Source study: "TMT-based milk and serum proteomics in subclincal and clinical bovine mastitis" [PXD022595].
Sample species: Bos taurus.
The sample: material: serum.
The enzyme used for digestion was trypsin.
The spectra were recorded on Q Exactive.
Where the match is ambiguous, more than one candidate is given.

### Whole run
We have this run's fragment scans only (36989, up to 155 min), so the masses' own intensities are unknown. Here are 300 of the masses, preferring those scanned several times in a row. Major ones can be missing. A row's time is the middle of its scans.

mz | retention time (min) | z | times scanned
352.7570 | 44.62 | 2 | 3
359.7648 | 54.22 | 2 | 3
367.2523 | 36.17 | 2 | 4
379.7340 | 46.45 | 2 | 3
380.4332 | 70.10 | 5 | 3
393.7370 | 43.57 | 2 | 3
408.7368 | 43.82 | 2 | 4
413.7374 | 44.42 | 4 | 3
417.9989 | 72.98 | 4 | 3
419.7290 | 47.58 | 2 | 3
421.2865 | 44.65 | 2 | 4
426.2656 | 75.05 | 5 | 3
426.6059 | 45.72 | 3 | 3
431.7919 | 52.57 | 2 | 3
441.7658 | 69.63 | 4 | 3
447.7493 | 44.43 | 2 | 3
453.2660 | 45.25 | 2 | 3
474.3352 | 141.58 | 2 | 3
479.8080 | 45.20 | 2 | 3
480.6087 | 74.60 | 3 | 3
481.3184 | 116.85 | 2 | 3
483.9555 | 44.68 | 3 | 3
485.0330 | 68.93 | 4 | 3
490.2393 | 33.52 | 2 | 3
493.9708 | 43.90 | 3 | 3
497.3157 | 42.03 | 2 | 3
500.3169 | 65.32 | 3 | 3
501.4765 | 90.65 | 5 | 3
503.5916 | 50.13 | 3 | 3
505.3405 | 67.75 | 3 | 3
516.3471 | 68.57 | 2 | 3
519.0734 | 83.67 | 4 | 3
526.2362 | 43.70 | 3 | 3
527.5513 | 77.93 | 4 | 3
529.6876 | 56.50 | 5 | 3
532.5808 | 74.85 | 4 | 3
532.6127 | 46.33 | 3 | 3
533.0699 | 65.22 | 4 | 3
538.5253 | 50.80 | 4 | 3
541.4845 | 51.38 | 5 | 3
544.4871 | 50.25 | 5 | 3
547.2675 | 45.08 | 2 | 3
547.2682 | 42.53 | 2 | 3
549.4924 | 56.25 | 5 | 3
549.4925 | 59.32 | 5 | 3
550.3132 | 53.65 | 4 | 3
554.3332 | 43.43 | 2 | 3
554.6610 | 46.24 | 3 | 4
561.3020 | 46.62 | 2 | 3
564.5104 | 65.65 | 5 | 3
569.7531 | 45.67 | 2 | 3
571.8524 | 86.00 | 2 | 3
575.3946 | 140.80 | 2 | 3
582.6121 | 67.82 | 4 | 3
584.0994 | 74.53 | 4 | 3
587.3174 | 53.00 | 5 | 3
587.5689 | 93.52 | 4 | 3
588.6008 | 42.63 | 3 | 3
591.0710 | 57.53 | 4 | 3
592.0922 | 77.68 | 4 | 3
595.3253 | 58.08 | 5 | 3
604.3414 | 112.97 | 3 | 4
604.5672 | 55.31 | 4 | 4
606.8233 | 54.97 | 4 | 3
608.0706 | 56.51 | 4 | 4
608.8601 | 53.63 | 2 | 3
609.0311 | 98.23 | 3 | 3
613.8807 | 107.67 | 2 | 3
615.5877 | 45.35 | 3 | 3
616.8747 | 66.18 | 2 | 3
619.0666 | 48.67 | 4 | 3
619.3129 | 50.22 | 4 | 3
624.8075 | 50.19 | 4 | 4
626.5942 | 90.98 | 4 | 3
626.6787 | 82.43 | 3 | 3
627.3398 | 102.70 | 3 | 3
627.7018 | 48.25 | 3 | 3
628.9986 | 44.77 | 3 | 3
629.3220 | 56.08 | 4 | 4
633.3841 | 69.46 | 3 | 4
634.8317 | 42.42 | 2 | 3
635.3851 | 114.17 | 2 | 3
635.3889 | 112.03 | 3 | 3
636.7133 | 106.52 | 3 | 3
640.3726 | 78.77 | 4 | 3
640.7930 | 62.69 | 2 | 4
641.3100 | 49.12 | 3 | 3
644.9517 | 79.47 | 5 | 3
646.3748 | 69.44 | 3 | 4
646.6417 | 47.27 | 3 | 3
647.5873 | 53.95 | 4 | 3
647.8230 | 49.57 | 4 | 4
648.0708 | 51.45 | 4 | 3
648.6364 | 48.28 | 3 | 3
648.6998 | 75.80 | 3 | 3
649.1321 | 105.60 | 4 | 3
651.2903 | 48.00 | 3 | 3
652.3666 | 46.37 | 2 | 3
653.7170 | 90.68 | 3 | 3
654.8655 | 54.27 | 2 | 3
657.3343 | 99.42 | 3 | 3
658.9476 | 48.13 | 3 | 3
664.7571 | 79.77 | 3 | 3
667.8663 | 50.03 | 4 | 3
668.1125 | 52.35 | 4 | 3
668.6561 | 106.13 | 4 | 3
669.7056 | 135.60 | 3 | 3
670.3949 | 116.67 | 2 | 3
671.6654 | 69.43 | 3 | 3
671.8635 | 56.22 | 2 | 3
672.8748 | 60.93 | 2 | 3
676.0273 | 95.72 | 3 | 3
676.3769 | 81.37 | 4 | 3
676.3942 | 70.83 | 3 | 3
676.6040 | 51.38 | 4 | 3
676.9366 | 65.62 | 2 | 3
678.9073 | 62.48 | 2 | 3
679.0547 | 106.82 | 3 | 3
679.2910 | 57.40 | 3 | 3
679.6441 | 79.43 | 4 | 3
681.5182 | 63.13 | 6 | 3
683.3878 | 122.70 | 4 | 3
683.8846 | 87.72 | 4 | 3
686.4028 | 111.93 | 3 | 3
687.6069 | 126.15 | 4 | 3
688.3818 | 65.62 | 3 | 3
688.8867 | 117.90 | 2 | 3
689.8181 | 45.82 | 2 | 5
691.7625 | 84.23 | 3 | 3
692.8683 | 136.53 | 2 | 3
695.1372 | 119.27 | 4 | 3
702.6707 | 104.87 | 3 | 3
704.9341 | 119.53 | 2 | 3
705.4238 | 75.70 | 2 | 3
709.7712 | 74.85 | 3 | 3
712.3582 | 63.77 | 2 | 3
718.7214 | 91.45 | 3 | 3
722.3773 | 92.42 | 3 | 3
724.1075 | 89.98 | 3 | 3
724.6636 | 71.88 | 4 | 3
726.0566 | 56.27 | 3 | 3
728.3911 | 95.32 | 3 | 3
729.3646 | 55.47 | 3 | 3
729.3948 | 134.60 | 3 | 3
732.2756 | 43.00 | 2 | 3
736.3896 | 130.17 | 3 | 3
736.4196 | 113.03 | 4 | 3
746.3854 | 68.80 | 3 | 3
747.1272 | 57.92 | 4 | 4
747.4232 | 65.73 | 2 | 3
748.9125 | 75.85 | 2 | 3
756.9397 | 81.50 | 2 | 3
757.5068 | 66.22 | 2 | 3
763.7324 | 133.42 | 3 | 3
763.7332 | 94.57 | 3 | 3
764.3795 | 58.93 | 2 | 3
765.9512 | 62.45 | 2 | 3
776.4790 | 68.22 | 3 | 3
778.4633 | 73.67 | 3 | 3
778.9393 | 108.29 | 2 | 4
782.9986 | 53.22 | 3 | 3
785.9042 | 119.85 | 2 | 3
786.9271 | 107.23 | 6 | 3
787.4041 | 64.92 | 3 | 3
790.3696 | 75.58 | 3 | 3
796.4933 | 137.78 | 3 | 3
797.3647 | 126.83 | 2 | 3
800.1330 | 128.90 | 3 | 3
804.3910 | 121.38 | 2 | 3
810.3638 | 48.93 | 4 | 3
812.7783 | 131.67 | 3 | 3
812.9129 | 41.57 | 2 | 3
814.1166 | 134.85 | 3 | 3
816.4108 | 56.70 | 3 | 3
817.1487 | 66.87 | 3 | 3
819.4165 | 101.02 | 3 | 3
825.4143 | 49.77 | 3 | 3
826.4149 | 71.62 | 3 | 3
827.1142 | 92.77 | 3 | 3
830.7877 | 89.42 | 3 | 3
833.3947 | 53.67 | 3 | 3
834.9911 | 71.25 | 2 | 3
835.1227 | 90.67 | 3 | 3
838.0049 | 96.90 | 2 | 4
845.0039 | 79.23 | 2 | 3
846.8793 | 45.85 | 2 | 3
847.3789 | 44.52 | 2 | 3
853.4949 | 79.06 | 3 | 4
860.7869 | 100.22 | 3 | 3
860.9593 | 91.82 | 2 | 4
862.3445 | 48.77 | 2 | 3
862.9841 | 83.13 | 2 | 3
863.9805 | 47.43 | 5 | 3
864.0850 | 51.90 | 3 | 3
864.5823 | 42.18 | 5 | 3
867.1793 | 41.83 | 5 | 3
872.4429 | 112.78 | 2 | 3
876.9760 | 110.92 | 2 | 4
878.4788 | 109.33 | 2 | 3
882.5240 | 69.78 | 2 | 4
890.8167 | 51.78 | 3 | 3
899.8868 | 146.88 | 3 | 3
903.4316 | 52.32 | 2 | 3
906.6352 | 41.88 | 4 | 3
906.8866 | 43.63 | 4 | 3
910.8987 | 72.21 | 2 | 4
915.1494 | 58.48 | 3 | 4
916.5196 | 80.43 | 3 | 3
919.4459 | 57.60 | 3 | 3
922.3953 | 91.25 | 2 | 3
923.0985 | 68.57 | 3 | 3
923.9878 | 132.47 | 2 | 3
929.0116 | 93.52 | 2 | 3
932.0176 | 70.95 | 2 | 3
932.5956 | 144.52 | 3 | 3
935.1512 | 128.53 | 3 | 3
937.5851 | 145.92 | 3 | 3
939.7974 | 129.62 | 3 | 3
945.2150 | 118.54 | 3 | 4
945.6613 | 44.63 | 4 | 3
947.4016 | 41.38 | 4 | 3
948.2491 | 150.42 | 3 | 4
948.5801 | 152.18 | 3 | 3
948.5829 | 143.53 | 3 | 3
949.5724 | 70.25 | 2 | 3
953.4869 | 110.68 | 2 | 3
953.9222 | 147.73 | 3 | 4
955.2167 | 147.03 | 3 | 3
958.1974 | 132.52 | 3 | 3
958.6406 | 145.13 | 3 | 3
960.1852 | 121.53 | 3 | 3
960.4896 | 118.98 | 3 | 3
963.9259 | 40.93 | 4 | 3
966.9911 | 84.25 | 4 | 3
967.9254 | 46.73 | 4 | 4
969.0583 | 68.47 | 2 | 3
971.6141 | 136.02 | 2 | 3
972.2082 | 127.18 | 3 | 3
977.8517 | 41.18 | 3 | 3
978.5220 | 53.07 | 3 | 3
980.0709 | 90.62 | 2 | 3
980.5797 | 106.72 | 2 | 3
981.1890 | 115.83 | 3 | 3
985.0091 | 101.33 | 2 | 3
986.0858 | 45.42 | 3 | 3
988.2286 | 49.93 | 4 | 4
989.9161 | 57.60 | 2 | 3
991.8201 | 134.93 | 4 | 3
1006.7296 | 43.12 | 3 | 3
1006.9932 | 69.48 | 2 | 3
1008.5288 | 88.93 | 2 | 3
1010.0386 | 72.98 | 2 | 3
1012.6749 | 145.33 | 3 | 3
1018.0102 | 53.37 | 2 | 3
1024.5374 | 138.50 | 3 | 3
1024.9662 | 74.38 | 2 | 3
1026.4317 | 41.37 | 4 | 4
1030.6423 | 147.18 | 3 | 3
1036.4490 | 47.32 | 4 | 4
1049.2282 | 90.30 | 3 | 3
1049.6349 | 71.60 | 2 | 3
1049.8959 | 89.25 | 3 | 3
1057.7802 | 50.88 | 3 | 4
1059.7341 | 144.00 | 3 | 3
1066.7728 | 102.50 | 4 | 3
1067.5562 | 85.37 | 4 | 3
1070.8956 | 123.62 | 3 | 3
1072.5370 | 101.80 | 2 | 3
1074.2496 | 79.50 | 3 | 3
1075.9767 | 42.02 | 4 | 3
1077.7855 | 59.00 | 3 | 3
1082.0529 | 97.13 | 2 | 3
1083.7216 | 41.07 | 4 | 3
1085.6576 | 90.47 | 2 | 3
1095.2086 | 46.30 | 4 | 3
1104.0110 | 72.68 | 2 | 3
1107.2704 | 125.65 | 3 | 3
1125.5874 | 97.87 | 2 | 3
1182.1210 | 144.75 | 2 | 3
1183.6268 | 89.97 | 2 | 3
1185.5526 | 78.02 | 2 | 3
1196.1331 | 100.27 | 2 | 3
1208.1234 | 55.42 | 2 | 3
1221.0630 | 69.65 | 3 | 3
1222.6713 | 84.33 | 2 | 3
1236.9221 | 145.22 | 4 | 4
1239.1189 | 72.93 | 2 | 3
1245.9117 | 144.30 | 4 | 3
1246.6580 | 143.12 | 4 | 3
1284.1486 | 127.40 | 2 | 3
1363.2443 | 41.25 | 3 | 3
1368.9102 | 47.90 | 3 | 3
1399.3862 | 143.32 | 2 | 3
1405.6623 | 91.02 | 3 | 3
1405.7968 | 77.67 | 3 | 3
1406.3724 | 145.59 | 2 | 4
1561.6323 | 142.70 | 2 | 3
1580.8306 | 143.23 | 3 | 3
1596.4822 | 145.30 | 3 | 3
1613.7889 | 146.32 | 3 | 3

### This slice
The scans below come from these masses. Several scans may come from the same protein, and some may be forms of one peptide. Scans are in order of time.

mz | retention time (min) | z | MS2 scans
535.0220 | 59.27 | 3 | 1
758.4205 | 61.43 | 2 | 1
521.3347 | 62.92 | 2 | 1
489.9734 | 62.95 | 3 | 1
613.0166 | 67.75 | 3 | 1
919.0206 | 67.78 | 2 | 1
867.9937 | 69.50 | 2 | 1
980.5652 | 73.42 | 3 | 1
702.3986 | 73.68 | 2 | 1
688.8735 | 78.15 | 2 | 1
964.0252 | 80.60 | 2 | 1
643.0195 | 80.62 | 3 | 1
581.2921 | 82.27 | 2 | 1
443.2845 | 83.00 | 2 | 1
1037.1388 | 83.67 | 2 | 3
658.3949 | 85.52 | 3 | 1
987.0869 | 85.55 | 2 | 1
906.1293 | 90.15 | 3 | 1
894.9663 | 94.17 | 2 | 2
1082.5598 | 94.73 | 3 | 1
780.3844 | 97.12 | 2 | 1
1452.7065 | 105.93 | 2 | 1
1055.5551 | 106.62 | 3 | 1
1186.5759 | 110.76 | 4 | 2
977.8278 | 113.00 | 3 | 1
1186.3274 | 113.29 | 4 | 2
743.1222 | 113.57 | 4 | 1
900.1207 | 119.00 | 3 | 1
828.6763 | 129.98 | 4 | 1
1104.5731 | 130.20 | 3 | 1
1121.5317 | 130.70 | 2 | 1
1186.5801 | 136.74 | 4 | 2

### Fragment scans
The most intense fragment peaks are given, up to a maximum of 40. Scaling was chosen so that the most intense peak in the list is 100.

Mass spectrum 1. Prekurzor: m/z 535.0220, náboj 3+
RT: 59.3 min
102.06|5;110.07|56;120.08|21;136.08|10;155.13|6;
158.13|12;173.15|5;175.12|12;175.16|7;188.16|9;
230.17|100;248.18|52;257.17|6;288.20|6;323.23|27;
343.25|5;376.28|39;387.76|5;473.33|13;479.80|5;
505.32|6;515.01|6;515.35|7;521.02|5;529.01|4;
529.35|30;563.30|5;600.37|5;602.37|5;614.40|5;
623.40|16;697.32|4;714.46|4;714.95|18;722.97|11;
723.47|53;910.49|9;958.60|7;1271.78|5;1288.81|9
Matched peaks:
102.06 E immonium
230.17 cleaved tag
323.23 y3++
343.25 b1
376.28 y1
387.76 y4++
479.80 b4++
515.35 y2-NH3
529.01 precursor-H2O+++
529.35 precursor-NH3+++
614.40 b6++
958.60 b4
Peptide: [TMT6plex]-LK[TMT6plex]EEIRK[TMT6plex]
Certainty: 0.60
Source protein: Apolipoprotein A-IV (APOA4, Q32PJ2), if the peptide is right

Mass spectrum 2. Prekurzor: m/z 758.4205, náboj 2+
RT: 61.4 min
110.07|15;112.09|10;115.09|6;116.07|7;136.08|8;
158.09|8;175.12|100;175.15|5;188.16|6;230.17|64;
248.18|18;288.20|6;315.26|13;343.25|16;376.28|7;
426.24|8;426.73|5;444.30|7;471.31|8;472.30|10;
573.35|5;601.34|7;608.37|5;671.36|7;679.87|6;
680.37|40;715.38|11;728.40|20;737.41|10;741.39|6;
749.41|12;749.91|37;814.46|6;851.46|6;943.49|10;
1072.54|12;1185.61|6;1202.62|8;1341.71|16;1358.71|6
Matched peaks:
112.09 R-NH3 immonium
158.09 y1-NH3
175.12 y1
230.17 cleaved tag
315.26 a1
343.25 b1
444.30 y3
472.30 b2
573.35 y4
601.34 b3
671.36 b9++
715.38 b4
749.41 precursor-H2O++
749.91 precursor-NH3++
943.49 b6
1072.54 b7
1185.61 b8
1341.71 b9
Peptide: [TMT6plex]-IEENVEELRR
Certainty: 0.99
Source protein: Apolipoprotein A-IV (APOA4, Q32PJ2)

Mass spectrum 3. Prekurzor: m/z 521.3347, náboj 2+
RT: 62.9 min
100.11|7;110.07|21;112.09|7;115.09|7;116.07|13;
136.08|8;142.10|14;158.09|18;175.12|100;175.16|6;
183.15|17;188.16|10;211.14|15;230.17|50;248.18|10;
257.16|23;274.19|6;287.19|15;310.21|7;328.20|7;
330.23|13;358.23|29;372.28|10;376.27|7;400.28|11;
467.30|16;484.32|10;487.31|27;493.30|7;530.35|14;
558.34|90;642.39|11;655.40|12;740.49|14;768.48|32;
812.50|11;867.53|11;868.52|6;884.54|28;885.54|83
Matched peaks:
112.09 R-NH3 immonium
158.09 y1-NH3
175.12 y1
183.15 internal PI-CO
211.14 internal PI
230.17 cleaved tag
257.16 y2-NH3
274.19 y2
287.19 b1
310.21 internal PIV
372.28 a2
400.28 b2
467.30 y4-NH3
484.32 y4
487.31 b3
530.35 a4
558.34 b4
642.39 y6
655.40 b5
740.49 a6
768.48 b6
Peptide: [TMT6plex]-GLSAPIVR
Certainty: 0.99
Source protein: Ig-like domain-containing protein (A0AAA9T0J6)

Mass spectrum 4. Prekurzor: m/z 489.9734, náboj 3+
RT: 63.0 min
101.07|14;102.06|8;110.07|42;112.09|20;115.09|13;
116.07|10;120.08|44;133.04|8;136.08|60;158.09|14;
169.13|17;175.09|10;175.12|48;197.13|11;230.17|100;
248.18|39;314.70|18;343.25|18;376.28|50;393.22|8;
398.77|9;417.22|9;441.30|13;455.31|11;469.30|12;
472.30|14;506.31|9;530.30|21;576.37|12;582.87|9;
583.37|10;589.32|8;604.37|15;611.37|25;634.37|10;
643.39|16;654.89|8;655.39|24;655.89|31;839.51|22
Matched peaks:
101.07 Q immonium
102.06 E immonium
112.09 R-NH3 immonium
158.09 y1-NH3
175.12 y1
230.17 cleaved tag
314.70 b3++
343.25 b1
417.22 y3
469.30 b6++
472.30 b2
530.30 y4
582.87 b8++
583.37 b8++ iso1
611.37 b3-NH3
643.39 y5
839.51 y7
Peptide: [TMT6plex]-LERPVILNQR picked at isotope +1
Certainty: 0.99
Source protein: Hepatocyte growth factor-like protein (MST1, Q24K22)

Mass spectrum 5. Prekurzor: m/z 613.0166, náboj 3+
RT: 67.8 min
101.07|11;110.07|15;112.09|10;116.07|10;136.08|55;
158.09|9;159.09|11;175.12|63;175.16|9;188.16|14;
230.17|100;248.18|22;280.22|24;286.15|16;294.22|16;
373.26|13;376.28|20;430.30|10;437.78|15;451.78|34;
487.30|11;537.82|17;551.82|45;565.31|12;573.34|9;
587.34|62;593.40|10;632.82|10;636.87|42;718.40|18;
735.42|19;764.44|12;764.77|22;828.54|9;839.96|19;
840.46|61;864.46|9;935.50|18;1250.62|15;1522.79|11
Matched peaks:
101.07 Q immonium
112.09 R-NH3 immonium
136.08 Y immonium
158.09 y1-NH3
159.09 W immonium
175.12 y1
230.17 cleaved tag
286.15 y2-NH3
294.22 b1++
451.78 b3++
487.30 b4++
551.82 b5++
565.31 y4
587.34 b6++
636.87 b7++
718.40 b8++
735.42 y6
864.46 y7
935.50 y8
1250.62 y10
Peptide: [TMT6plex]-K[TMT6plex]WEAEAVYVQR
Certainty: 0.99
Source protein: Zinc-alpha-2-glycoprotein (AZGP1, Q3ZCH5)

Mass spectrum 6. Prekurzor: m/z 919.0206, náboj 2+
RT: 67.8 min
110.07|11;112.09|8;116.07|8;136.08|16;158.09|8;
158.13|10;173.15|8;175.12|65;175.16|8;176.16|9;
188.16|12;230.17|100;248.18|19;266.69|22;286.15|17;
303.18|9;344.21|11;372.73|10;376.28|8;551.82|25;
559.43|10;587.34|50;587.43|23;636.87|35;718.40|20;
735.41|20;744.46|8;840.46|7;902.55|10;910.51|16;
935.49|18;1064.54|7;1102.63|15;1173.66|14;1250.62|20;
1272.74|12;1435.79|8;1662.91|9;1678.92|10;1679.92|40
The same neutral mass as scan 5, in a different charge state and at about the same time. The peaks in common include that scan's b5++, b6++, b7++, b8++, y1, y6, y8 and y10.
Matched peaks:
112.09 R-NH3 immonium
136.08 Y immonium
158.09 y1-NH3
175.12 y1
230.17 cleaved tag
286.15 y2-NH3
303.18 y2
551.82 b5++
559.43 a1
587.34 b6++
587.43 b1
636.87 b7++
718.40 b8++
735.41 y6
902.55 b3
910.51 precursor-NH3++
935.49 y8
1064.54 y9
1102.63 b5
1173.66 b6
1250.62 y10
1272.74 b7
1435.79 b8
Peptide: [TMT6plex]-K[TMT6plex]WEAEAVYVQR
Certainty: 0.99
Source protein: Zinc-alpha-2-glycoprotein (AZGP1, Q3ZCH5)

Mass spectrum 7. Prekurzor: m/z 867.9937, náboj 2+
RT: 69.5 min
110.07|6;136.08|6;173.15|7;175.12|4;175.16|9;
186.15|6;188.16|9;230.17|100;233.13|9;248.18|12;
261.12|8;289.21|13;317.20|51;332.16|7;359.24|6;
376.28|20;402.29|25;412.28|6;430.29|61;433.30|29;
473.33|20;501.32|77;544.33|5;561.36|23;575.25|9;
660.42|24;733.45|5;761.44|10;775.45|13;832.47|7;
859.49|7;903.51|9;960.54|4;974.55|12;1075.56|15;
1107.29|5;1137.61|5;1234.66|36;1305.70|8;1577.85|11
Matched peaks:
136.08 Y immonium
230.17 cleaved tag
233.13 internal PY-CO
261.12 internal PY
289.21 a1
317.20 b1
332.16 internal APY
376.28 y1
402.29 a2
412.28 b2-H2O
430.29 b2
433.30 y2
473.33 a3
501.32 b3
544.33 y3-NH3
561.36 y3
575.25 internal PYAQD
660.42 y4
733.45 a5
761.44 b5
775.45 y5
832.47 b6
859.49 precursor-NH3++
903.51 y6
960.54 b7
974.55 y7
1075.56 b8
1137.61 y8
1234.66 y9
1305.70 y10
Peptide: [TMT6plex]-SLAPYAQDVQGK[TMT6plex]
Certainty: 0.99
Source protein: Apolipoprotein A-IV (APOA4, Q32PJ2)

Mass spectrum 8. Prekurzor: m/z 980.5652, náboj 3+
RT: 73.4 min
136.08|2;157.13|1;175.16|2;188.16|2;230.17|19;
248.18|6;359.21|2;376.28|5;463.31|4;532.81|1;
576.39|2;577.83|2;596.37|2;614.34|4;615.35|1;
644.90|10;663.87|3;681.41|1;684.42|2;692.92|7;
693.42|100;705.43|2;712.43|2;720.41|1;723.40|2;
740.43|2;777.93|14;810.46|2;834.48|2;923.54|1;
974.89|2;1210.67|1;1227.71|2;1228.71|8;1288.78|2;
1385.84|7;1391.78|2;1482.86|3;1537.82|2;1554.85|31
Matched peaks:
136.08 Y immonium
230.17 cleaved tag
376.28 y1
463.31 y2
532.81 b8++
576.39 y3
596.37 y6++
614.34 b9++
644.90 y7++
663.87 b10++
681.41 internal PPK[TMT6plex]E
684.42 y8-H2O++
693.42 y8++
705.43 y4
712.43 a5
720.41 b11++
723.40 b5-NH3
740.43 b5
777.93 b12++
810.46 internal PPK[TMT6plex]EE
834.48 y5
923.54 internal PPK[TMT6plex]EEL
974.89 precursor-NH3+++
1288.78 y7
1385.84 y8
1482.86 y9-H2O
1537.82 b12-NH3
1554.85 b12
Peptide: [TMT6plex]-GPAREPQVYVLDPPK[TMT6plex]EELSK[TMT6plex]
Certainty: 0.99
Source protein: Ig-like domain-containing protein (A0AAA9T0J6)

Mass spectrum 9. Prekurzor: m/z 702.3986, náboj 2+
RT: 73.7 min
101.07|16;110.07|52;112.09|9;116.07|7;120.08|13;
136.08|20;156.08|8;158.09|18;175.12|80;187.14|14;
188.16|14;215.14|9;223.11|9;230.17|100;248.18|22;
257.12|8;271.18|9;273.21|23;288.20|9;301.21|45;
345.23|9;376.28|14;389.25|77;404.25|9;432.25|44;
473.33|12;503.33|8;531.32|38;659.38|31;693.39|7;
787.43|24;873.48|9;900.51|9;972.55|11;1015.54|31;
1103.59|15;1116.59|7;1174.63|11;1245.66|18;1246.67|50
Matched peaks:
101.07 Q immonium
112.09 R-NH3 immonium
158.09 y1-NH3
175.12 y1
187.14 internal TL-CO
215.14 internal TL
230.17 cleaved tag
257.12 internal QQ
271.18 y2-NH3
273.21 a1
288.20 y2
301.21 b1
389.25 y3
404.25 a2
432.25 b2
531.32 b3
659.38 b4
693.39 precursor-H2O++
787.43 b5
873.48 y7
900.51 b6
972.55 y8
1015.54 b7
1103.59 y9
1116.59 b8
Peptide: [TMT6plex]-AMVQQLDTLR
Certainty: 0.99
Source protein: Apolipoprotein A-IV (APOA4, Q32PJ2)

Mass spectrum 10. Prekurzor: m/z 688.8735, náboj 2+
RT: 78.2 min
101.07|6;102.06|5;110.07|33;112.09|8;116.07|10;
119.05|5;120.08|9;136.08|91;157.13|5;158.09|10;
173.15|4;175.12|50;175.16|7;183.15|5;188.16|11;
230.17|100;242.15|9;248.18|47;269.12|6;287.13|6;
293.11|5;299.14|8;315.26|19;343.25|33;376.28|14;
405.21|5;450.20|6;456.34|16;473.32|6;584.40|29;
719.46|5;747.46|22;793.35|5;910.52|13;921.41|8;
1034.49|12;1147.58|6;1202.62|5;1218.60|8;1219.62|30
Matched peaks:
101.07 Q immonium
102.06 E immonium
112.09 R-NH3 immonium
136.08 Y immonium
158.09 y1-NH3
175.12 y1
230.17 cleaved tag
242.15 internal IQ
287.13 y2-NH3
293.11 internal YE
315.26 a1
343.25 b1
405.21 internal IQY
450.20 y3-NH3
456.34 b2
584.40 b3
719.46 a4
747.46 b4
793.35 y5
910.52 b5
921.41 y6
1034.49 y7
1202.62 b7
Peptide: [TMT6plex]-LIQYYYER
Certainty: 0.99
Source protein: Apolipoprotein F (APOF, A0ABZ3NNH3)

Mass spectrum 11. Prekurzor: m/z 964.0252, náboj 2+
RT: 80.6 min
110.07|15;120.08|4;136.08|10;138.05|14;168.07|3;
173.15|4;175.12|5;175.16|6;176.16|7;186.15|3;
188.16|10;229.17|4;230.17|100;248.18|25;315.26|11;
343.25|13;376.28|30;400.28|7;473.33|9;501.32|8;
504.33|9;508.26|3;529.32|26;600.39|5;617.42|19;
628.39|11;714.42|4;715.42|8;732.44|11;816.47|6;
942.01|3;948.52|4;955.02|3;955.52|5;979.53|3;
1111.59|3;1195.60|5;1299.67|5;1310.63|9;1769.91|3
Matched peaks:
136.08 Y immonium
230.17 cleaved tag
315.26 a1
343.25 b1
376.28 y1
400.28 b2
501.32 a3
504.33 y2
529.32 b3
600.39 y3-NH3
617.42 y3
628.39 b4
715.42 b5
732.44 y4
816.47 b6
948.52 y6
955.02 precursor-H2O++
955.52 precursor-H2O++ iso1
979.53 b7
1111.59 y7
1195.60 b9
1299.67 y9
1310.63 b10
Peptide: [TMT6plex]-LGEVSTYTDDLQK[TMT6plex]
Certainty: 0.99
Source protein: Apolipoprotein A-IV (APOA4, Q32PJ2)

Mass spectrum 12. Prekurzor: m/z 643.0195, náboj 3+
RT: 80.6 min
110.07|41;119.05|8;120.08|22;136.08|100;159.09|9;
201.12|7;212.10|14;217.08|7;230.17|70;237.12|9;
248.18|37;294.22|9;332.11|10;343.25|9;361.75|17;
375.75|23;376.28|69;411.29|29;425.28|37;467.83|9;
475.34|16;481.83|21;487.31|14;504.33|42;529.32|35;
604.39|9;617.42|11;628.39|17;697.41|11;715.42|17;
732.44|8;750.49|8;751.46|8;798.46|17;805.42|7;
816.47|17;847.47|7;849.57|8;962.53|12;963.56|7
Same neutral mass as scan 11, in a different charge state and at about the same time. The peaks in common include that scan's b3, b4, b5, b6, y1, y2, y3 and y4.
Matched peaks:
136.08 Y immonium
217.08 internal TD
230.17 cleaved tag
332.11 internal TDD
343.25 b1
376.28 y1
487.31 y2-NH3
504.33 y2
529.32 b3
617.42 y3
628.39 b4
697.41 b5-H2O
715.42 b5
732.44 y4
798.46 b6-H2O
816.47 b6
847.47 y5
Peptide: [TMT6plex]-LGEVSTYTDDLQK[TMT6plex]
Certainty: 0.99
Source protein: Apolipoprotein A-IV (APOA4, Q32PJ2)

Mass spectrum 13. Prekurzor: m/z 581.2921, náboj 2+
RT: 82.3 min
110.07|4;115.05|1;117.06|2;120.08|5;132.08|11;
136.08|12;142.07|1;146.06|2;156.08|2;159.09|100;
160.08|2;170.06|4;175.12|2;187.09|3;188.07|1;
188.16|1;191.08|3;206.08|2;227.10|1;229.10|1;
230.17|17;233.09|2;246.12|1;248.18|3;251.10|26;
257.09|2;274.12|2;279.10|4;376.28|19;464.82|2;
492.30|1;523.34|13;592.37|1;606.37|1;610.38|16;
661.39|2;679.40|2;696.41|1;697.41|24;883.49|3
Matched peaks:
120.08 F immonium
136.08 Y immonium
159.09 W immonium
230.17 cleaved tag
246.12 internal WS-CO
251.10 a2
274.12 internal WS
279.10 b2
376.28 y1
523.34 y2
592.37 y3-H2O
610.38 y3
679.40 y4-H2O
697.41 y4
883.49 y5
Peptide: DYWSSFK[TMT6plex]
Certainty: 0.98
Source protein: Apolipoprotein C-III (APOC3, P19035)

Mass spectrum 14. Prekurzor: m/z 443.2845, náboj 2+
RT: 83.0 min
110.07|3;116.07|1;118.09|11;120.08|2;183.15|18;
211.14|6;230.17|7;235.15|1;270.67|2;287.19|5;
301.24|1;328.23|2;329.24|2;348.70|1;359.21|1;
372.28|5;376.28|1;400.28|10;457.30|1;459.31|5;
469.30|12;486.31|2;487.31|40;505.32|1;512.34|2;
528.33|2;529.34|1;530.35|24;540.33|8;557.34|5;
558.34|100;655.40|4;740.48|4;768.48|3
Compared with scan 3, this peptide measures about 156.10 Da lighter. The peaks in common include scan 3's b1, b2, b3, b4, b5 and b6. Shifted by that mass: scan 3's y2 to 118.09 (y1 here), y4 to 328.23 (y3 here).
Matched peaks:
118.09 y1
183.15 internal PI-CO
211.14 internal PI
230.17 cleaved tag
287.19 b1
328.23 y3
372.28 a2
400.28 b2
459.31 a3
469.30 b3-H2O
487.31 b3
530.35 a4
540.33 b4-H2O
558.34 b4
655.40 b5
740.48 a6
768.48 b6
Peptide: [TMT6plex]-GLSAPIV
Certainty: 0.98
Source protein: Ig-like domain-containing protein (A0AAA9T0J6)

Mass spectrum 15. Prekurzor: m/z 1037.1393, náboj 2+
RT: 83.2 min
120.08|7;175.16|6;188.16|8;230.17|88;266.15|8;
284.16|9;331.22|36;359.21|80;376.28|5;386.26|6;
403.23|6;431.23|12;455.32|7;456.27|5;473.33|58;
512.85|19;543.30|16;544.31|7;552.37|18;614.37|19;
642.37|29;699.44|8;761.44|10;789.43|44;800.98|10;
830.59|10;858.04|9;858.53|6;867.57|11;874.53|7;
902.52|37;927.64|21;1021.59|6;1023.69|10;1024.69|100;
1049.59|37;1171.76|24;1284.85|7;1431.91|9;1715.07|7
Matched peaks:
120.08 F immonium
230.17 cleaved tag
266.15 internal PSV-H2O
284.16 internal PSV
331.22 a1
359.21 b1
376.28 y1
431.23 internal PSVF
455.32 y2-H2O
456.27 b2
473.33 y2
543.30 b3
544.31 internal PSVFI
552.37 internal PPK[TMT6plex]
614.37 a4
642.37 b4
699.44 internal FPPK[TMT6plex]
761.44 a5
789.43 b5
800.98 b10++
830.59 y3
858.04 y11++
874.53 a6
902.52 b6
927.64 y4
1021.59 a7
1024.69 y5
1049.59 b7
1171.76 y6
1284.85 y7
1431.91 y8
1715.07 y11
Peptide: [TMT6plex]-EPSVFIFPPK[TMT6plex]PK[TMT6plex]
Certainty: 0.99
Source protein: Ig-like domain-containing protein (A0AAA9T0J6)

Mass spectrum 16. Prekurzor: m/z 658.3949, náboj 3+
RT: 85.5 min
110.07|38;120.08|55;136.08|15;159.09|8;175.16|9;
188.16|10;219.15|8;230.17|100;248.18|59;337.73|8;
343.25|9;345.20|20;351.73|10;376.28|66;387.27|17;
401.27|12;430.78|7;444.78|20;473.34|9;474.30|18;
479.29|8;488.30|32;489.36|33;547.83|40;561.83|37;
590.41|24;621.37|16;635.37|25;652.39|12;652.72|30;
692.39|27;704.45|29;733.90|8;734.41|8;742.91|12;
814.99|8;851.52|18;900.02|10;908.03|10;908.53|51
Matched peaks:
120.08 F immonium
230.17 cleaved tag
345.20 b1
351.73 b2++
376.28 y1
401.27 b3++
444.78 b4++
479.29 b5-H2O++
488.30 b5++
489.36 y2
561.83 b6++
590.41 y3
635.37 b7++
652.39 precursor-H2O+++
652.72 precursor-NH3+++
692.39 b8++
704.45 y4
733.90 b9-H2O++
734.41 b9-H2O++ iso1
742.91 b9++
814.99 y10++
851.52 y5
Peptide: [TMT6plex]-DK[TMT6plex]VSSFFNTLK[TMT6plex]
Certainty: 0.99
Source protein: Apolipoprotein A-IV (APOA4, Q32PJ2)

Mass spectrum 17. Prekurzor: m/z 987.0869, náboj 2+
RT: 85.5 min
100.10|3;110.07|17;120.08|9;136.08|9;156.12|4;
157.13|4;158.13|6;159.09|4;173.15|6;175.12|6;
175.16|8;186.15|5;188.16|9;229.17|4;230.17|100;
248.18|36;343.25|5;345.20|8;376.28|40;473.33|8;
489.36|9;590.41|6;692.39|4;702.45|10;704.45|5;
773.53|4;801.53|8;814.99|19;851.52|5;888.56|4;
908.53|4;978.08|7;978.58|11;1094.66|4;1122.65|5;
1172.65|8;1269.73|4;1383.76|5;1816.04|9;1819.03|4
The same neutral mass as scan 16, in a different charge state and at about the same time. Shared peaks include scan 16's b1, b8++, y1, y2, y3, y4, y5 and y10++.
Matched peaks:
120.08 F immonium
230.17 cleaved tag
345.20 b1
376.28 y1
489.36 y2
590.41 y3
692.39 b8++
702.45 b2
704.45 y4
773.53 a3
801.53 b3
814.99 y10++
851.52 y5
888.56 b4
978.08 precursor-H2O++
978.58 precursor-NH3++
1094.66 a6
1122.65 b6
1172.65 y8
1269.73 b7
1383.76 b8
Peptide: [TMT6plex]-DK[TMT6plex]VSSFFNTLK[TMT6plex]
Certainty: 0.99
Source protein: Apolipoprotein A-IV (APOA4, Q32PJ2)

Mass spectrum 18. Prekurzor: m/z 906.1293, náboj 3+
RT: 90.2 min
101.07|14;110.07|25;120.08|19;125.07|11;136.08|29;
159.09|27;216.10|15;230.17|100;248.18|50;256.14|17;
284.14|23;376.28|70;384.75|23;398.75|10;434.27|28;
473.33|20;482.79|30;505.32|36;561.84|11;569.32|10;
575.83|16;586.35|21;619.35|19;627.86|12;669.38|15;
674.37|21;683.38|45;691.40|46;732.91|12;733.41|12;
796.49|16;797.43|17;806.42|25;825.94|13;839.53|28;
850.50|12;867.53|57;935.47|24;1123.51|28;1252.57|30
Matched peaks:
101.07 Q immonium
159.09 W immonium
216.10 internal SQ
230.17 cleaved tag
256.14 internal PW-CO
284.14 internal PW
376.28 y1
398.75 b5++
434.27 b6++
482.79 b7++
505.32 y2
569.32 b3-NH3
575.83 b8++
586.35 b3
619.35 b9++
674.37 y3-NH3
683.38 b10++
691.40 y3
732.91 b11++
733.41 b11++ iso1
796.49 b5
797.43 b12++
806.42 y4
825.94 b13++
839.53 a6
850.50 b6-NH3
867.53 b6
935.47 y5
1252.57 y8
Peptide: [TMT6plex]-RAEPLAPWSQVEGMEDWEK[TMT6plex]
Certainty: 0.99
Source protein: Zinc-alpha-2-glycoprotein (AZGP1, Q3ZCH5)

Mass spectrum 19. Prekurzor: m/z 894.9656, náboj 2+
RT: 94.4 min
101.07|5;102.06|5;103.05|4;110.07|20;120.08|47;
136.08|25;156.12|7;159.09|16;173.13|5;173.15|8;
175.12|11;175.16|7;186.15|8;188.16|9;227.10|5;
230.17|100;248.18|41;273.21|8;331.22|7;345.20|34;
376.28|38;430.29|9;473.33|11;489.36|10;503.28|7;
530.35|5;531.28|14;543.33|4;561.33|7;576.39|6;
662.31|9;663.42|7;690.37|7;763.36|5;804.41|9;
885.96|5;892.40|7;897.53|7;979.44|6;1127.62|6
Matched peaks:
102.06 E immonium
120.08 F immonium
159.09 W immonium
230.17 cleaved tag
345.20 b1
376.28 y1
489.36 y2
503.28 a2
531.28 b2
576.39 y3
662.31 b3
663.42 y4
763.36 b4
885.96 precursor-H2O++
892.40 b5
897.53 y6
979.44 b6
1127.62 y8
Peptide: [TMT6plex]-DWMTESFSSLK[TMT6plex]
Certainty: 0.99
Source protein: Apolipoprotein C-III (APOC3, P19035)

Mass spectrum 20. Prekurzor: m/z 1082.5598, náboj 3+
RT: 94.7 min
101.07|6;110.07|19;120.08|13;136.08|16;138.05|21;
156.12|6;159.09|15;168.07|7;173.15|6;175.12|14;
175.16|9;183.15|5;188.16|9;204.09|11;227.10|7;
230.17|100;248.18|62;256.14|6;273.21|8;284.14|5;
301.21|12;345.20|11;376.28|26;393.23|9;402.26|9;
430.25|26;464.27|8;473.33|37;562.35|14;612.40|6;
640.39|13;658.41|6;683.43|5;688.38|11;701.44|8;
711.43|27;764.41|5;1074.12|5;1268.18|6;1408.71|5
Matched peaks:
101.07 Q immonium
159.09 W immonium
175.12 y1
230.17 cleaved tag
273.21 a1
301.21 b1
402.26 a2
430.25 b2
612.40 a4
640.39 b4
683.43 a5
688.38 y9++
711.43 b5
Peptide: [TMT6plex]-AEPLAPWSQVEGMEDWEK[TMT6plex]ESALQR picked at isotope +1
Certainty: 0.80
Source protein: Zinc-alpha-2-glycoprotein (AZGP1, Q3ZCH5), if the peptide is right

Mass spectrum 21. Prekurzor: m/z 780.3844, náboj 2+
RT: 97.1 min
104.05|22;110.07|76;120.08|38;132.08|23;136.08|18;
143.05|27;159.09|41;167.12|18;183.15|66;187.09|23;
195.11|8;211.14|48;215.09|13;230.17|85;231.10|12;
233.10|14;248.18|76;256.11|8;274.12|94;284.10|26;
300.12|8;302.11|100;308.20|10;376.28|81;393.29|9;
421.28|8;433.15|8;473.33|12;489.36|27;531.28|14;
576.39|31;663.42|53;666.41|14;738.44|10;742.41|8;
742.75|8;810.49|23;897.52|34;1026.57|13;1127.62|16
Against scan 19, the neutral mass is about 229.16 Da lighter. Shared peaks include that scan's y1, y2, y3, y4, y6 and y8. Moved by the same mass: that scan's b2 to 302.11, b3 to 433.15.
Matched peaks:
104.05 M immonium
120.08 F immonium
159.09 W immonium
215.09 internal MT-H2O
230.17 cleaved tag
231.10 internal TE
233.10 internal MT
274.12 a2
284.10 b2-H2O
302.11 b2
376.28 y1
433.15 b3
489.36 y2
576.39 y3
663.42 y4
810.49 y5
897.52 y6
1026.57 y7
1127.62 y8
Peptide: DWMTESFSSLK[TMT6plex]
Certainty: 0.99
Source protein: Apolipoprotein C-III (APOC3, P19035)

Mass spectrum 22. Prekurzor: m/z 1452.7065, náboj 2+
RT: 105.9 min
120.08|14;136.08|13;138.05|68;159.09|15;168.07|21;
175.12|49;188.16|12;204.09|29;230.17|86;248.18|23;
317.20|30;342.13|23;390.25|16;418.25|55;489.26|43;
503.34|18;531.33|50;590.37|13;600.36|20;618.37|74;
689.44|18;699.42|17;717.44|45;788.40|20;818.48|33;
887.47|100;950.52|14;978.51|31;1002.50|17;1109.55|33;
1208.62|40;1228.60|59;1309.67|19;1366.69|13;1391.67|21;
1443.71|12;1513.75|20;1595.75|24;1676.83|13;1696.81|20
Matched peaks:
120.08 F immonium
136.08 Y immonium
159.09 W immonium
175.12 y1
230.17 cleaved tag
317.20 b1
342.13 internal PED
390.25 a2
418.25 b2
489.26 y3
503.34 a3
531.33 b3
590.37 a4
600.36 b4-H2O
618.37 b4
699.42 b5-H2O
788.40 y6
818.48 b6
887.47 y7
950.52 a7
978.51 b7
1002.50 y8
1109.55 b8
1208.62 b9
1228.60 y10
1309.67 b10
1366.69 b11
1391.67 y11
1443.71 precursor-H2O++
1513.75 b12
1595.75 y13
1676.83 b13
1696.81 y14
Peptide: [TMT6plex]-STLSVTC[Carbamidomethyl]MVTGFYPEDVAVEWQR
Certainty: 0.99
Source protein: Ig-like domain-containing protein (A0AAA9T0J6)

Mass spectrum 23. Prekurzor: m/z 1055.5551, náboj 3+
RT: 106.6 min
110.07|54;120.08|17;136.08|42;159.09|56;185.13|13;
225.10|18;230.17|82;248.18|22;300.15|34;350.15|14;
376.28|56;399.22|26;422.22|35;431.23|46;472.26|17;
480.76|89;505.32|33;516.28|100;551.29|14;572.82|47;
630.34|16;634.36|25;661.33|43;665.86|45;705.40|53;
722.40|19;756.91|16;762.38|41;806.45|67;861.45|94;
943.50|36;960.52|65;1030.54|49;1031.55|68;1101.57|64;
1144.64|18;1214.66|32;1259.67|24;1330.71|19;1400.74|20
Matched peaks:
110.07 H immonium
136.08 Y immonium
159.09 W immonium
185.13 internal AL
225.10 internal SH
230.17 cleaved tag
300.15 internal ALD
350.15 internal YW
376.28 y1
399.22 internal VALD
472.26 y6++
505.32 y2
551.29 y8++
634.36 y3
661.33 b4
705.40 y4
762.38 b5
806.45 y5
861.45 b6
943.50 y6
960.52 b7
1030.54 y7
1031.55 b8
1101.57 y8
1144.64 b9
1214.66 y9
1259.67 b10
1330.71 b11
1400.74 y10
Peptide: [TMT6plex]-STQDTVVALDALSAYWIASHTAEEK[TMT6plex]
Certainty: 0.75

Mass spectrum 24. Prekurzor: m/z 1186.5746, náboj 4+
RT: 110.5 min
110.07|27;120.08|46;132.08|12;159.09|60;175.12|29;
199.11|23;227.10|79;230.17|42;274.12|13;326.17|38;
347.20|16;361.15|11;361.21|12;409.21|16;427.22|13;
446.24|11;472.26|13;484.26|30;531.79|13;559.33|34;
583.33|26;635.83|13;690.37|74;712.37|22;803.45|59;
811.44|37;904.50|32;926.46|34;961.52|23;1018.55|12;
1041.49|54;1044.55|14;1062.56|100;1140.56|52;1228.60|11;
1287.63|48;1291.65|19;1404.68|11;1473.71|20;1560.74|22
Matched peaks:
110.07 H immonium
120.08 F immonium
159.09 W immonium
175.12 y1
199.11 internal TP
227.10 internal PE
230.17 cleaved tag
274.12 internal SW
326.17 internal PEV
347.20 y3
361.15 internal VTC[Carbamidomethyl]
427.22 internal TPEV
446.24 b2
484.26 y4
559.33 b3
583.33 y5
690.37 b4
712.37 y6
803.45 b5
811.44 y7
904.50 b6
926.46 y8
961.52 b7
1041.49 y9
1044.55 b8-H2O
1062.56 b8
1140.56 y10
1287.63 y11
1291.65 b22++
1404.68 b24++
1473.71 y12
1560.74 y13
Peptide: [TMT6plex]-DTLMITGTPEVTC[Carbamidomethyl]VVVNVGHDNPEVQFSWFVDDVEVHTAR picked at isotope +1
Certainty: 0.25
Also possible: [TMT6plex]-DTLMITGTPEVTC[Carbamidomethyl]VVVN[Deamidated]VGHDNPEVQFSWFVDDVEVHTAR (confidence 0.25); [TMT6plex]-DTLMITGTPEVTC[Carbamidomethyl]VVVNVGHDNPEVQ[Deamidated]FSWFVDDVEVHTAR (confidence 0.15); [TMT6plex]-DTLMITGTPEVTC[Carbamidomethyl]VVVNVGHDN[Deamidated]PEVQFSWFVDDVEVHTAR (confidence 0.15)
Source protein: Ig-like domain-containing protein (A0AAA9T0J6)

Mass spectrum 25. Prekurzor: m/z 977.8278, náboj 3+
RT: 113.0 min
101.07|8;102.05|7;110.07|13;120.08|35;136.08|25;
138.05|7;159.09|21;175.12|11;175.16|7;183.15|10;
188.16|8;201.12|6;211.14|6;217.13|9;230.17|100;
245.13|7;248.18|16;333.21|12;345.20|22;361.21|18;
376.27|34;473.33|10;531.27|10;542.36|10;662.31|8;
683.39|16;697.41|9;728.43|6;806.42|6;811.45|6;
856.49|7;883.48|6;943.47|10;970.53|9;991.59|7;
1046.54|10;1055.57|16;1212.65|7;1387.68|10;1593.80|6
Compared with scan 19, this peptide measures about 1142.54 Da heavier. Recurring here: that scan's b1, b2, b3 and y1.
Matched peaks:
102.05 E immonium
120.08 F immonium
136.08 Y immonium
159.09 W immonium
230.17 cleaved tag
345.20 b1
376.27 y1
531.27 b2
662.31 b3
697.41 y4
883.48 y5
943.47 b12++
1046.54 y6
Peptide: [TMT6plex]-DWMTESFSSLK[TMT6plex]DYWSSFK[TMT6plex]
Certainty: 0.90
Source protein: Apolipoprotein C-III (APOC3, P19035)

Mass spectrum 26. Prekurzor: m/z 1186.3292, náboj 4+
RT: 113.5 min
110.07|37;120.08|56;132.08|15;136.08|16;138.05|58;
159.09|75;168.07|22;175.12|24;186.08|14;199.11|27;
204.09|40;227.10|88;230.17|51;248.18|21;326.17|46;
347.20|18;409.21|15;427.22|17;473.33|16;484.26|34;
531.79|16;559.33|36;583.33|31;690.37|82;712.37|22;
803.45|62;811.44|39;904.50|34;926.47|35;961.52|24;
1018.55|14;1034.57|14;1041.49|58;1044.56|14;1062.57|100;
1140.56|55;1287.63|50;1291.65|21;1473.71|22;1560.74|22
Matched peaks:
110.07 H immonium
120.08 F immonium
159.09 W immonium
175.12 y1
199.11 internal TP
227.10 internal PE
230.17 cleaved tag
326.17 internal PEV
347.20 y3
427.22 internal TPEV
484.26 y4
559.33 b3
583.33 y5
690.37 b4
712.37 y6
803.45 b5
811.44 y7
904.50 b6
926.47 y8
961.52 b7
1034.57 a8
1041.49 y9
1044.56 b8-H2O
1062.57 b8
1140.56 y10
1287.63 y11
1291.65 b22++
1473.71 y12
1560.74 y13
Peptide: [TMT6plex]-DTLMITGTPEVTC[Carbamidomethyl]VVVNVGHDNPEVQFSWFVDDVEVHTAR
Certainty: 0.90
Source protein: Ig-like domain-containing protein (A0AAA9T0J6)

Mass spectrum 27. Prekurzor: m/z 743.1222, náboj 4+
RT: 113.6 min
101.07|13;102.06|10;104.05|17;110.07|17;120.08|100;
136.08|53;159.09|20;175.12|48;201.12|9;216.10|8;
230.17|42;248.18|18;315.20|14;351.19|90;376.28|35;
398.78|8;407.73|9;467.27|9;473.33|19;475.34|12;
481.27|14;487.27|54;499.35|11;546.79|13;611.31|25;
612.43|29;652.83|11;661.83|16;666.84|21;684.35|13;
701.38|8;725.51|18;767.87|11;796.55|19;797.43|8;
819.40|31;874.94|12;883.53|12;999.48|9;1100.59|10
Matched peaks:
102.06 E immonium
104.05 M immonium
120.08 F immonium
136.08 Y immonium
175.12 y1
201.12 internal LS
230.17 cleaved tag
315.20 y3-H2O++
351.19 b4++
407.73 b5++
481.27 b6++
487.27 y5++
546.79 b7++
611.31 b8++
652.83 b9-H2O++
661.83 b9++
666.84 y8++
684.35 b4-NH3
701.38 b4
767.87 y10++
797.43 b5-NH3
819.40 b12++
874.94 y12++
Peptide: [TMT6plex]-AREDIFMETLSDIMDYYK[TMT6plex]DR
Certainty: 0.99
Source protein: Zinc-alpha-2-glycoprotein (AZGP1, Q3ZCH5)

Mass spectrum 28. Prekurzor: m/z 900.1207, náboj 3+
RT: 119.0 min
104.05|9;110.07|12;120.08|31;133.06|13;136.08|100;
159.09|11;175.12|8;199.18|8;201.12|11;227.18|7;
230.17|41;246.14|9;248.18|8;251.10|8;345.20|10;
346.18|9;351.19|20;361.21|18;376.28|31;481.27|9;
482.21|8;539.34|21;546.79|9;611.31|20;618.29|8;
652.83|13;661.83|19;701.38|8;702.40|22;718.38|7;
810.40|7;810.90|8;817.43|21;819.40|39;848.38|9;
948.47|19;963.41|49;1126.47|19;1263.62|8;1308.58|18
Relative to scan 27, this peptide measures about 271.12 Da lighter. The peaks in common include that scan's b4, b4++, b6++, b7++, b8++, b9++ and b12++.
Matched peaks:
104.05 M immonium
120.08 F immonium
136.08 Y immonium
201.12 internal LS
230.17 cleaved tag
351.19 b4++
376.28 y1
481.27 b6++
539.34 y2
546.79 b7++
611.31 b8++
652.83 b9-H2O++
661.83 b9++
701.38 b4
702.40 y3
718.38 b10++
810.40 b12-H2O++
810.90 b12-H2O++ iso1
817.43 y4
819.40 b12++
948.47 y5
1263.62 y8
Peptide: [TMT6plex]-AREDIFMETLSDIMDYYK[TMT6plex]
Certainty: 0.99
Source protein: Zinc-alpha-2-glycoprotein (AZGP1, Q3ZCH5)

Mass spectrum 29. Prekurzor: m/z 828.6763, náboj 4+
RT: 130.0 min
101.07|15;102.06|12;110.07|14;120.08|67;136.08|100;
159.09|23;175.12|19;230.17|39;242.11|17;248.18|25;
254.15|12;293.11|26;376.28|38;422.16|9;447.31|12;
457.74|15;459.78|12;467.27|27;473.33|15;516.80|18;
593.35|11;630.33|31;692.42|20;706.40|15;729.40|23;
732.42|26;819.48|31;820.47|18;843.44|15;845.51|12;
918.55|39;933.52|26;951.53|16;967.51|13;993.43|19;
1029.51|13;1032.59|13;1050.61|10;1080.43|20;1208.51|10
Matched peaks:
101.07 Q immonium
102.06 E immonium
120.08 F immonium
136.08 Y immonium
159.09 W immonium
230.17 cleaved tag
376.28 y1
447.31 y2
630.33 b4
729.40 b5
732.42 y5
843.44 b6
845.51 y6
1029.51 b8
Peptide: [TMT6plex]-AEAEVNADQVATVIWDYFSQLGNNAK[TMT6plex]
Certainty: 0.90
Source protein: Apolipoprotein A-IV (APOA4, Q32PJ2)

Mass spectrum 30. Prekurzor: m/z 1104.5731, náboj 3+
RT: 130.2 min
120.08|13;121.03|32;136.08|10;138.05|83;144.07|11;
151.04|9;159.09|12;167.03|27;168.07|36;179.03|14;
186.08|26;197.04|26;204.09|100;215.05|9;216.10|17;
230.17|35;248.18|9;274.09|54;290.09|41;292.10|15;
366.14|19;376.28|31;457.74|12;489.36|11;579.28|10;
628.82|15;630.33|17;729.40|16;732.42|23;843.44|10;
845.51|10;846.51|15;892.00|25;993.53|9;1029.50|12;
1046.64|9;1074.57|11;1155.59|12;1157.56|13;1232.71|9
The same neutral mass as scan 29, at another charge and at about the same time. The peaks in common include that scan's b4, b5, b6, b8, y1, y5 and y6.
Matched peaks:
120.08 F immonium
136.08 Y immonium
159.09 W immonium
230.17 cleaved tag
376.28 y1
630.33 b4
729.40 b5
732.42 y5
843.44 b6
845.51 y6
1029.50 b8
1157.56 b9
Peptide: [TMT6plex]-AEAEVNADQVATVIWDYFSQLGNNAK[TMT6plex]
Certainty: 0.90
Source protein: Apolipoprotein A-IV (APOA4, Q32PJ2)

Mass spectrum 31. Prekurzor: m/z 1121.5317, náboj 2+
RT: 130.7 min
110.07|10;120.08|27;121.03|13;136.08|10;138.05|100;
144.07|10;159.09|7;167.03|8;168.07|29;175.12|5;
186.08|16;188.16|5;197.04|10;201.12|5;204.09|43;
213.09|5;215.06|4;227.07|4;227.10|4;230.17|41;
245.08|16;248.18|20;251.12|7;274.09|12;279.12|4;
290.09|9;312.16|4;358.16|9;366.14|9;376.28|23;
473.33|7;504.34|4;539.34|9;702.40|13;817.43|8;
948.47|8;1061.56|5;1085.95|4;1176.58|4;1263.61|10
Against scan 28, this peptide measures about 456.29 Da lighter. Shared peaks include scan 28's y1, y2, y3, y4, y5 and y8.
Matched peaks:
120.08 F immonium
136.08 Y immonium
227.07 b2-H2O
230.17 cleaved tag
245.08 b2
358.16 b3
376.28 y1
539.34 y2
702.40 y3
817.43 y4
948.47 y5
1061.56 y6
1176.58 y7
1263.61 y8
Peptide: EDIFMETLSDIMDYYK[TMT6plex]
Certainty: 0.99
Source protein: Zinc-alpha-2-glycoprotein (AZGP1, Q3ZCH5)

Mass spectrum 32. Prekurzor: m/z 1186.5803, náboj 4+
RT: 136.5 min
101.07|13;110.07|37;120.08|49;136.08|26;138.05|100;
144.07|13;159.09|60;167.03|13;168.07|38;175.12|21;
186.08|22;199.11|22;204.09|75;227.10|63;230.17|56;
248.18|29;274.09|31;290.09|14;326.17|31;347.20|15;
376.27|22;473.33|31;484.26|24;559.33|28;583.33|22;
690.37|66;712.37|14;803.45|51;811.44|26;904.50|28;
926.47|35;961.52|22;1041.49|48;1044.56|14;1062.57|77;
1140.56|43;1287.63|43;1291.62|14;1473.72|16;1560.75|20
Matched peaks:
101.07 Q immonium
110.07 H immonium
120.08 F immonium
159.09 W immonium
175.12 y1
199.11 internal TP
227.10 internal PE
230.17 cleaved tag
326.17 internal PEV
347.20 y3
484.26 y4
559.33 b3
583.33 y5
690.37 b4
712.37 y6
803.45 b5
811.44 y7
904.50 b6
926.47 y8
961.52 b7
1041.49 y9
1044.56 b8-H2O
1062.57 b8
1140.56 y10
1287.63 y11
1473.72 y12
1560.75 y13
Peptide: [TMT6plex]-DTLMITGTPEVTC[Carbamidomethyl]VVVNVGHDNPEVQFSWFVDDVEVHTAR picked at isotope +1
Certainty: 0.50
Also possible: [TMT6plex]-DTLMITGTPEVTC[Carbamidomethyl]VVVN[Deamidated]VGHDNPEVQFSWFVDDVEVHTAR (confidence 0.20); [TMT6plex]-DTLMITGTPEVTC[Carbamidomethyl]VVVNVGHDN[Deamidated]PEVQFSWFVDDVEVHTAR (confidence 0.10)
Source protein: Ig-like domain-containing protein (A0AAA9T0J6), if the peptide is right

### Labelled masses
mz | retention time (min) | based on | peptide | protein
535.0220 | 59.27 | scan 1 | [TMT6plex]-LK[TMT6plex]EEIRK[TMT6plex] (uncertain) | APOA4, if the peptide is right
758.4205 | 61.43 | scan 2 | [TMT6plex]-IEENVEELRR | APOA4
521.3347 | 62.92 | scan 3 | [TMT6plex]-GLSAPIVR | Ig-like domain-containing protein (A0AAA9T0J6)
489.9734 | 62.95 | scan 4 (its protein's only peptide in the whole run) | [TMT6plex]-LERPVILNQR picked at isotope +1 | MST1 (rests on one peptide)
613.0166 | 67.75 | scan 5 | [TMT6plex]-K[TMT6plex]WEAEAVYVQR | AZGP1
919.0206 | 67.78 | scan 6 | [TMT6plex]-K[TMT6plex]WEAEAVYVQR | AZGP1
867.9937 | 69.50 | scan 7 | [TMT6plex]-SLAPYAQDVQGK[TMT6plex] | APOA4
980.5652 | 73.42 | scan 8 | [TMT6plex]-GPAREPQVYVLDPPK[TMT6plex]EELSK[TMT6plex] | Ig-like domain-containing protein (A0AAA9T0J6)
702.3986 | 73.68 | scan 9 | [TMT6plex]-AMVQQLDTLR | APOA4
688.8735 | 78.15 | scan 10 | [TMT6plex]-LIQYYYER | APOF
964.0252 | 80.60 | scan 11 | [TMT6plex]-LGEVSTYTDDLQK[TMT6plex] | APOA4
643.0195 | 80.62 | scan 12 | [TMT6plex]-LGEVSTYTDDLQK[TMT6plex] | APOA4
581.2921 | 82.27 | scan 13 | DYWSSFK[TMT6plex] | APOC3
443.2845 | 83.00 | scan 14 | [TMT6plex]-GLSAPIV | Ig-like domain-containing protein (A0AAA9T0J6)
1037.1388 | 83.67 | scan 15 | [TMT6plex]-EPSVFIFPPK[TMT6plex]PK[TMT6plex] | Ig-like domain-containing protein (A0AAA9T0J6)
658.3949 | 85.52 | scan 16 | [TMT6plex]-DK[TMT6plex]VSSFFNTLK[TMT6plex] | APOA4
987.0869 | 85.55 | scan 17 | [TMT6plex]-DK[TMT6plex]VSSFFNTLK[TMT6plex] | APOA4
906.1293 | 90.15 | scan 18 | [TMT6plex]-RAEPLAPWSQVEGMEDWEK[TMT6plex] | AZGP1
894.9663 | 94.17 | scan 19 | [TMT6plex]-DWMTESFSSLK[TMT6plex] | APOC3
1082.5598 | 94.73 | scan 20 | [TMT6plex]-AEPLAPWSQVEGMEDWEK[TMT6plex]ESALQR picked at isotope +1 (uncertain) | AZGP1, if the peptide is right
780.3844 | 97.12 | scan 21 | DWMTESFSSLK[TMT6plex] | APOC3
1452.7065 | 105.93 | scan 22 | [TMT6plex]-STLSVTC[Carbamidomethyl]MVTGFYPEDVAVEWQR | Ig-like domain-containing protein (A0AAA9T0J6)
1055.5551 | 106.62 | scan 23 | [TMT6plex]-STQDTVVALDALSAYWIASHTAEEK[TMT6plex] (uncertain) | -
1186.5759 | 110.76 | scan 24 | [TMT6plex]-DTLMITGTPEVTC[Carbamidomethyl]VVVNVGHDNPEVQFSWFVDDVEVHTAR picked at isotope +1 (modification uncertain) | Ig-like domain-containing protein (A0AAA9T0J6)
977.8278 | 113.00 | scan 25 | [TMT6plex]-DWMTESFSSLK[TMT6plex]DYWSSFK[TMT6plex] | APOC3
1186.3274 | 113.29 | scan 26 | [TMT6plex]-DTLMITGTPEVTC[Carbamidomethyl]VVVNVGHDNPEVQFSWFVDDVEVHTAR | Ig-like domain-containing protein (A0AAA9T0J6)
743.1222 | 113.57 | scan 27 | [TMT6plex]-AREDIFMETLSDIMDYYK[TMT6plex]DR | AZGP1
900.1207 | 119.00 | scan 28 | [TMT6plex]-AREDIFMETLSDIMDYYK[TMT6plex] | AZGP1
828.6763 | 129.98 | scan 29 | [TMT6plex]-AEAEVNADQVATVIWDYFSQLGNNAK[TMT6plex] | APOA4
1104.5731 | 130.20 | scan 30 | [TMT6plex]-AEAEVNADQVATVIWDYFSQLGNNAK[TMT6plex] | APOA4
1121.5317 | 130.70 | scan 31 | EDIFMETLSDIMDYYK[TMT6plex] | AZGP1
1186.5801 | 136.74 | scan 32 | [TMT6plex]-DTLMITGTPEVTC[Carbamidomethyl]VVVNVGHDNPEVQFSWFVDDVEVHTAR picked at isotope +1 (only a guess) | Ig-like domain-containing protein (A0AAA9T0J6), if the peptide is right

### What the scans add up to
- Scans 2, 7, 9, 11, 12, 16, 17, 29 and 30: 6 peptides of Apolipoprotein A-IV (APOA4, Q32PJ2). These scans cover residues 18-43, 66-78, 212-233, 317-326 and 349-359 of its 380 residues. Scan 1 may belong here too.
- Scans 3, 8, 14, 15, 22, 24 and 26: 6 peptides of Ig-like domain-containing protein (A0AAA9T0J6). These scans cover residues 82-133, 172-179 and 186-228 of its 364 residues. Scan 32 may belong here too.
- Scans 5, 6, 18, 27, 28 and 31: 5 peptides of Zinc-alpha-2-glycoprotein (AZGP1, Q3ZCH5). These scans cover residues 64-82, 89-108 and 164-174 of its 299 residues. Scan 20 may belong here too.
- Scans 13, 19, 21 and 25: 3 peptides of Apolipoprotein C-III (APOC3, P19035). These scans cover residues 61-78 of its 96 residues.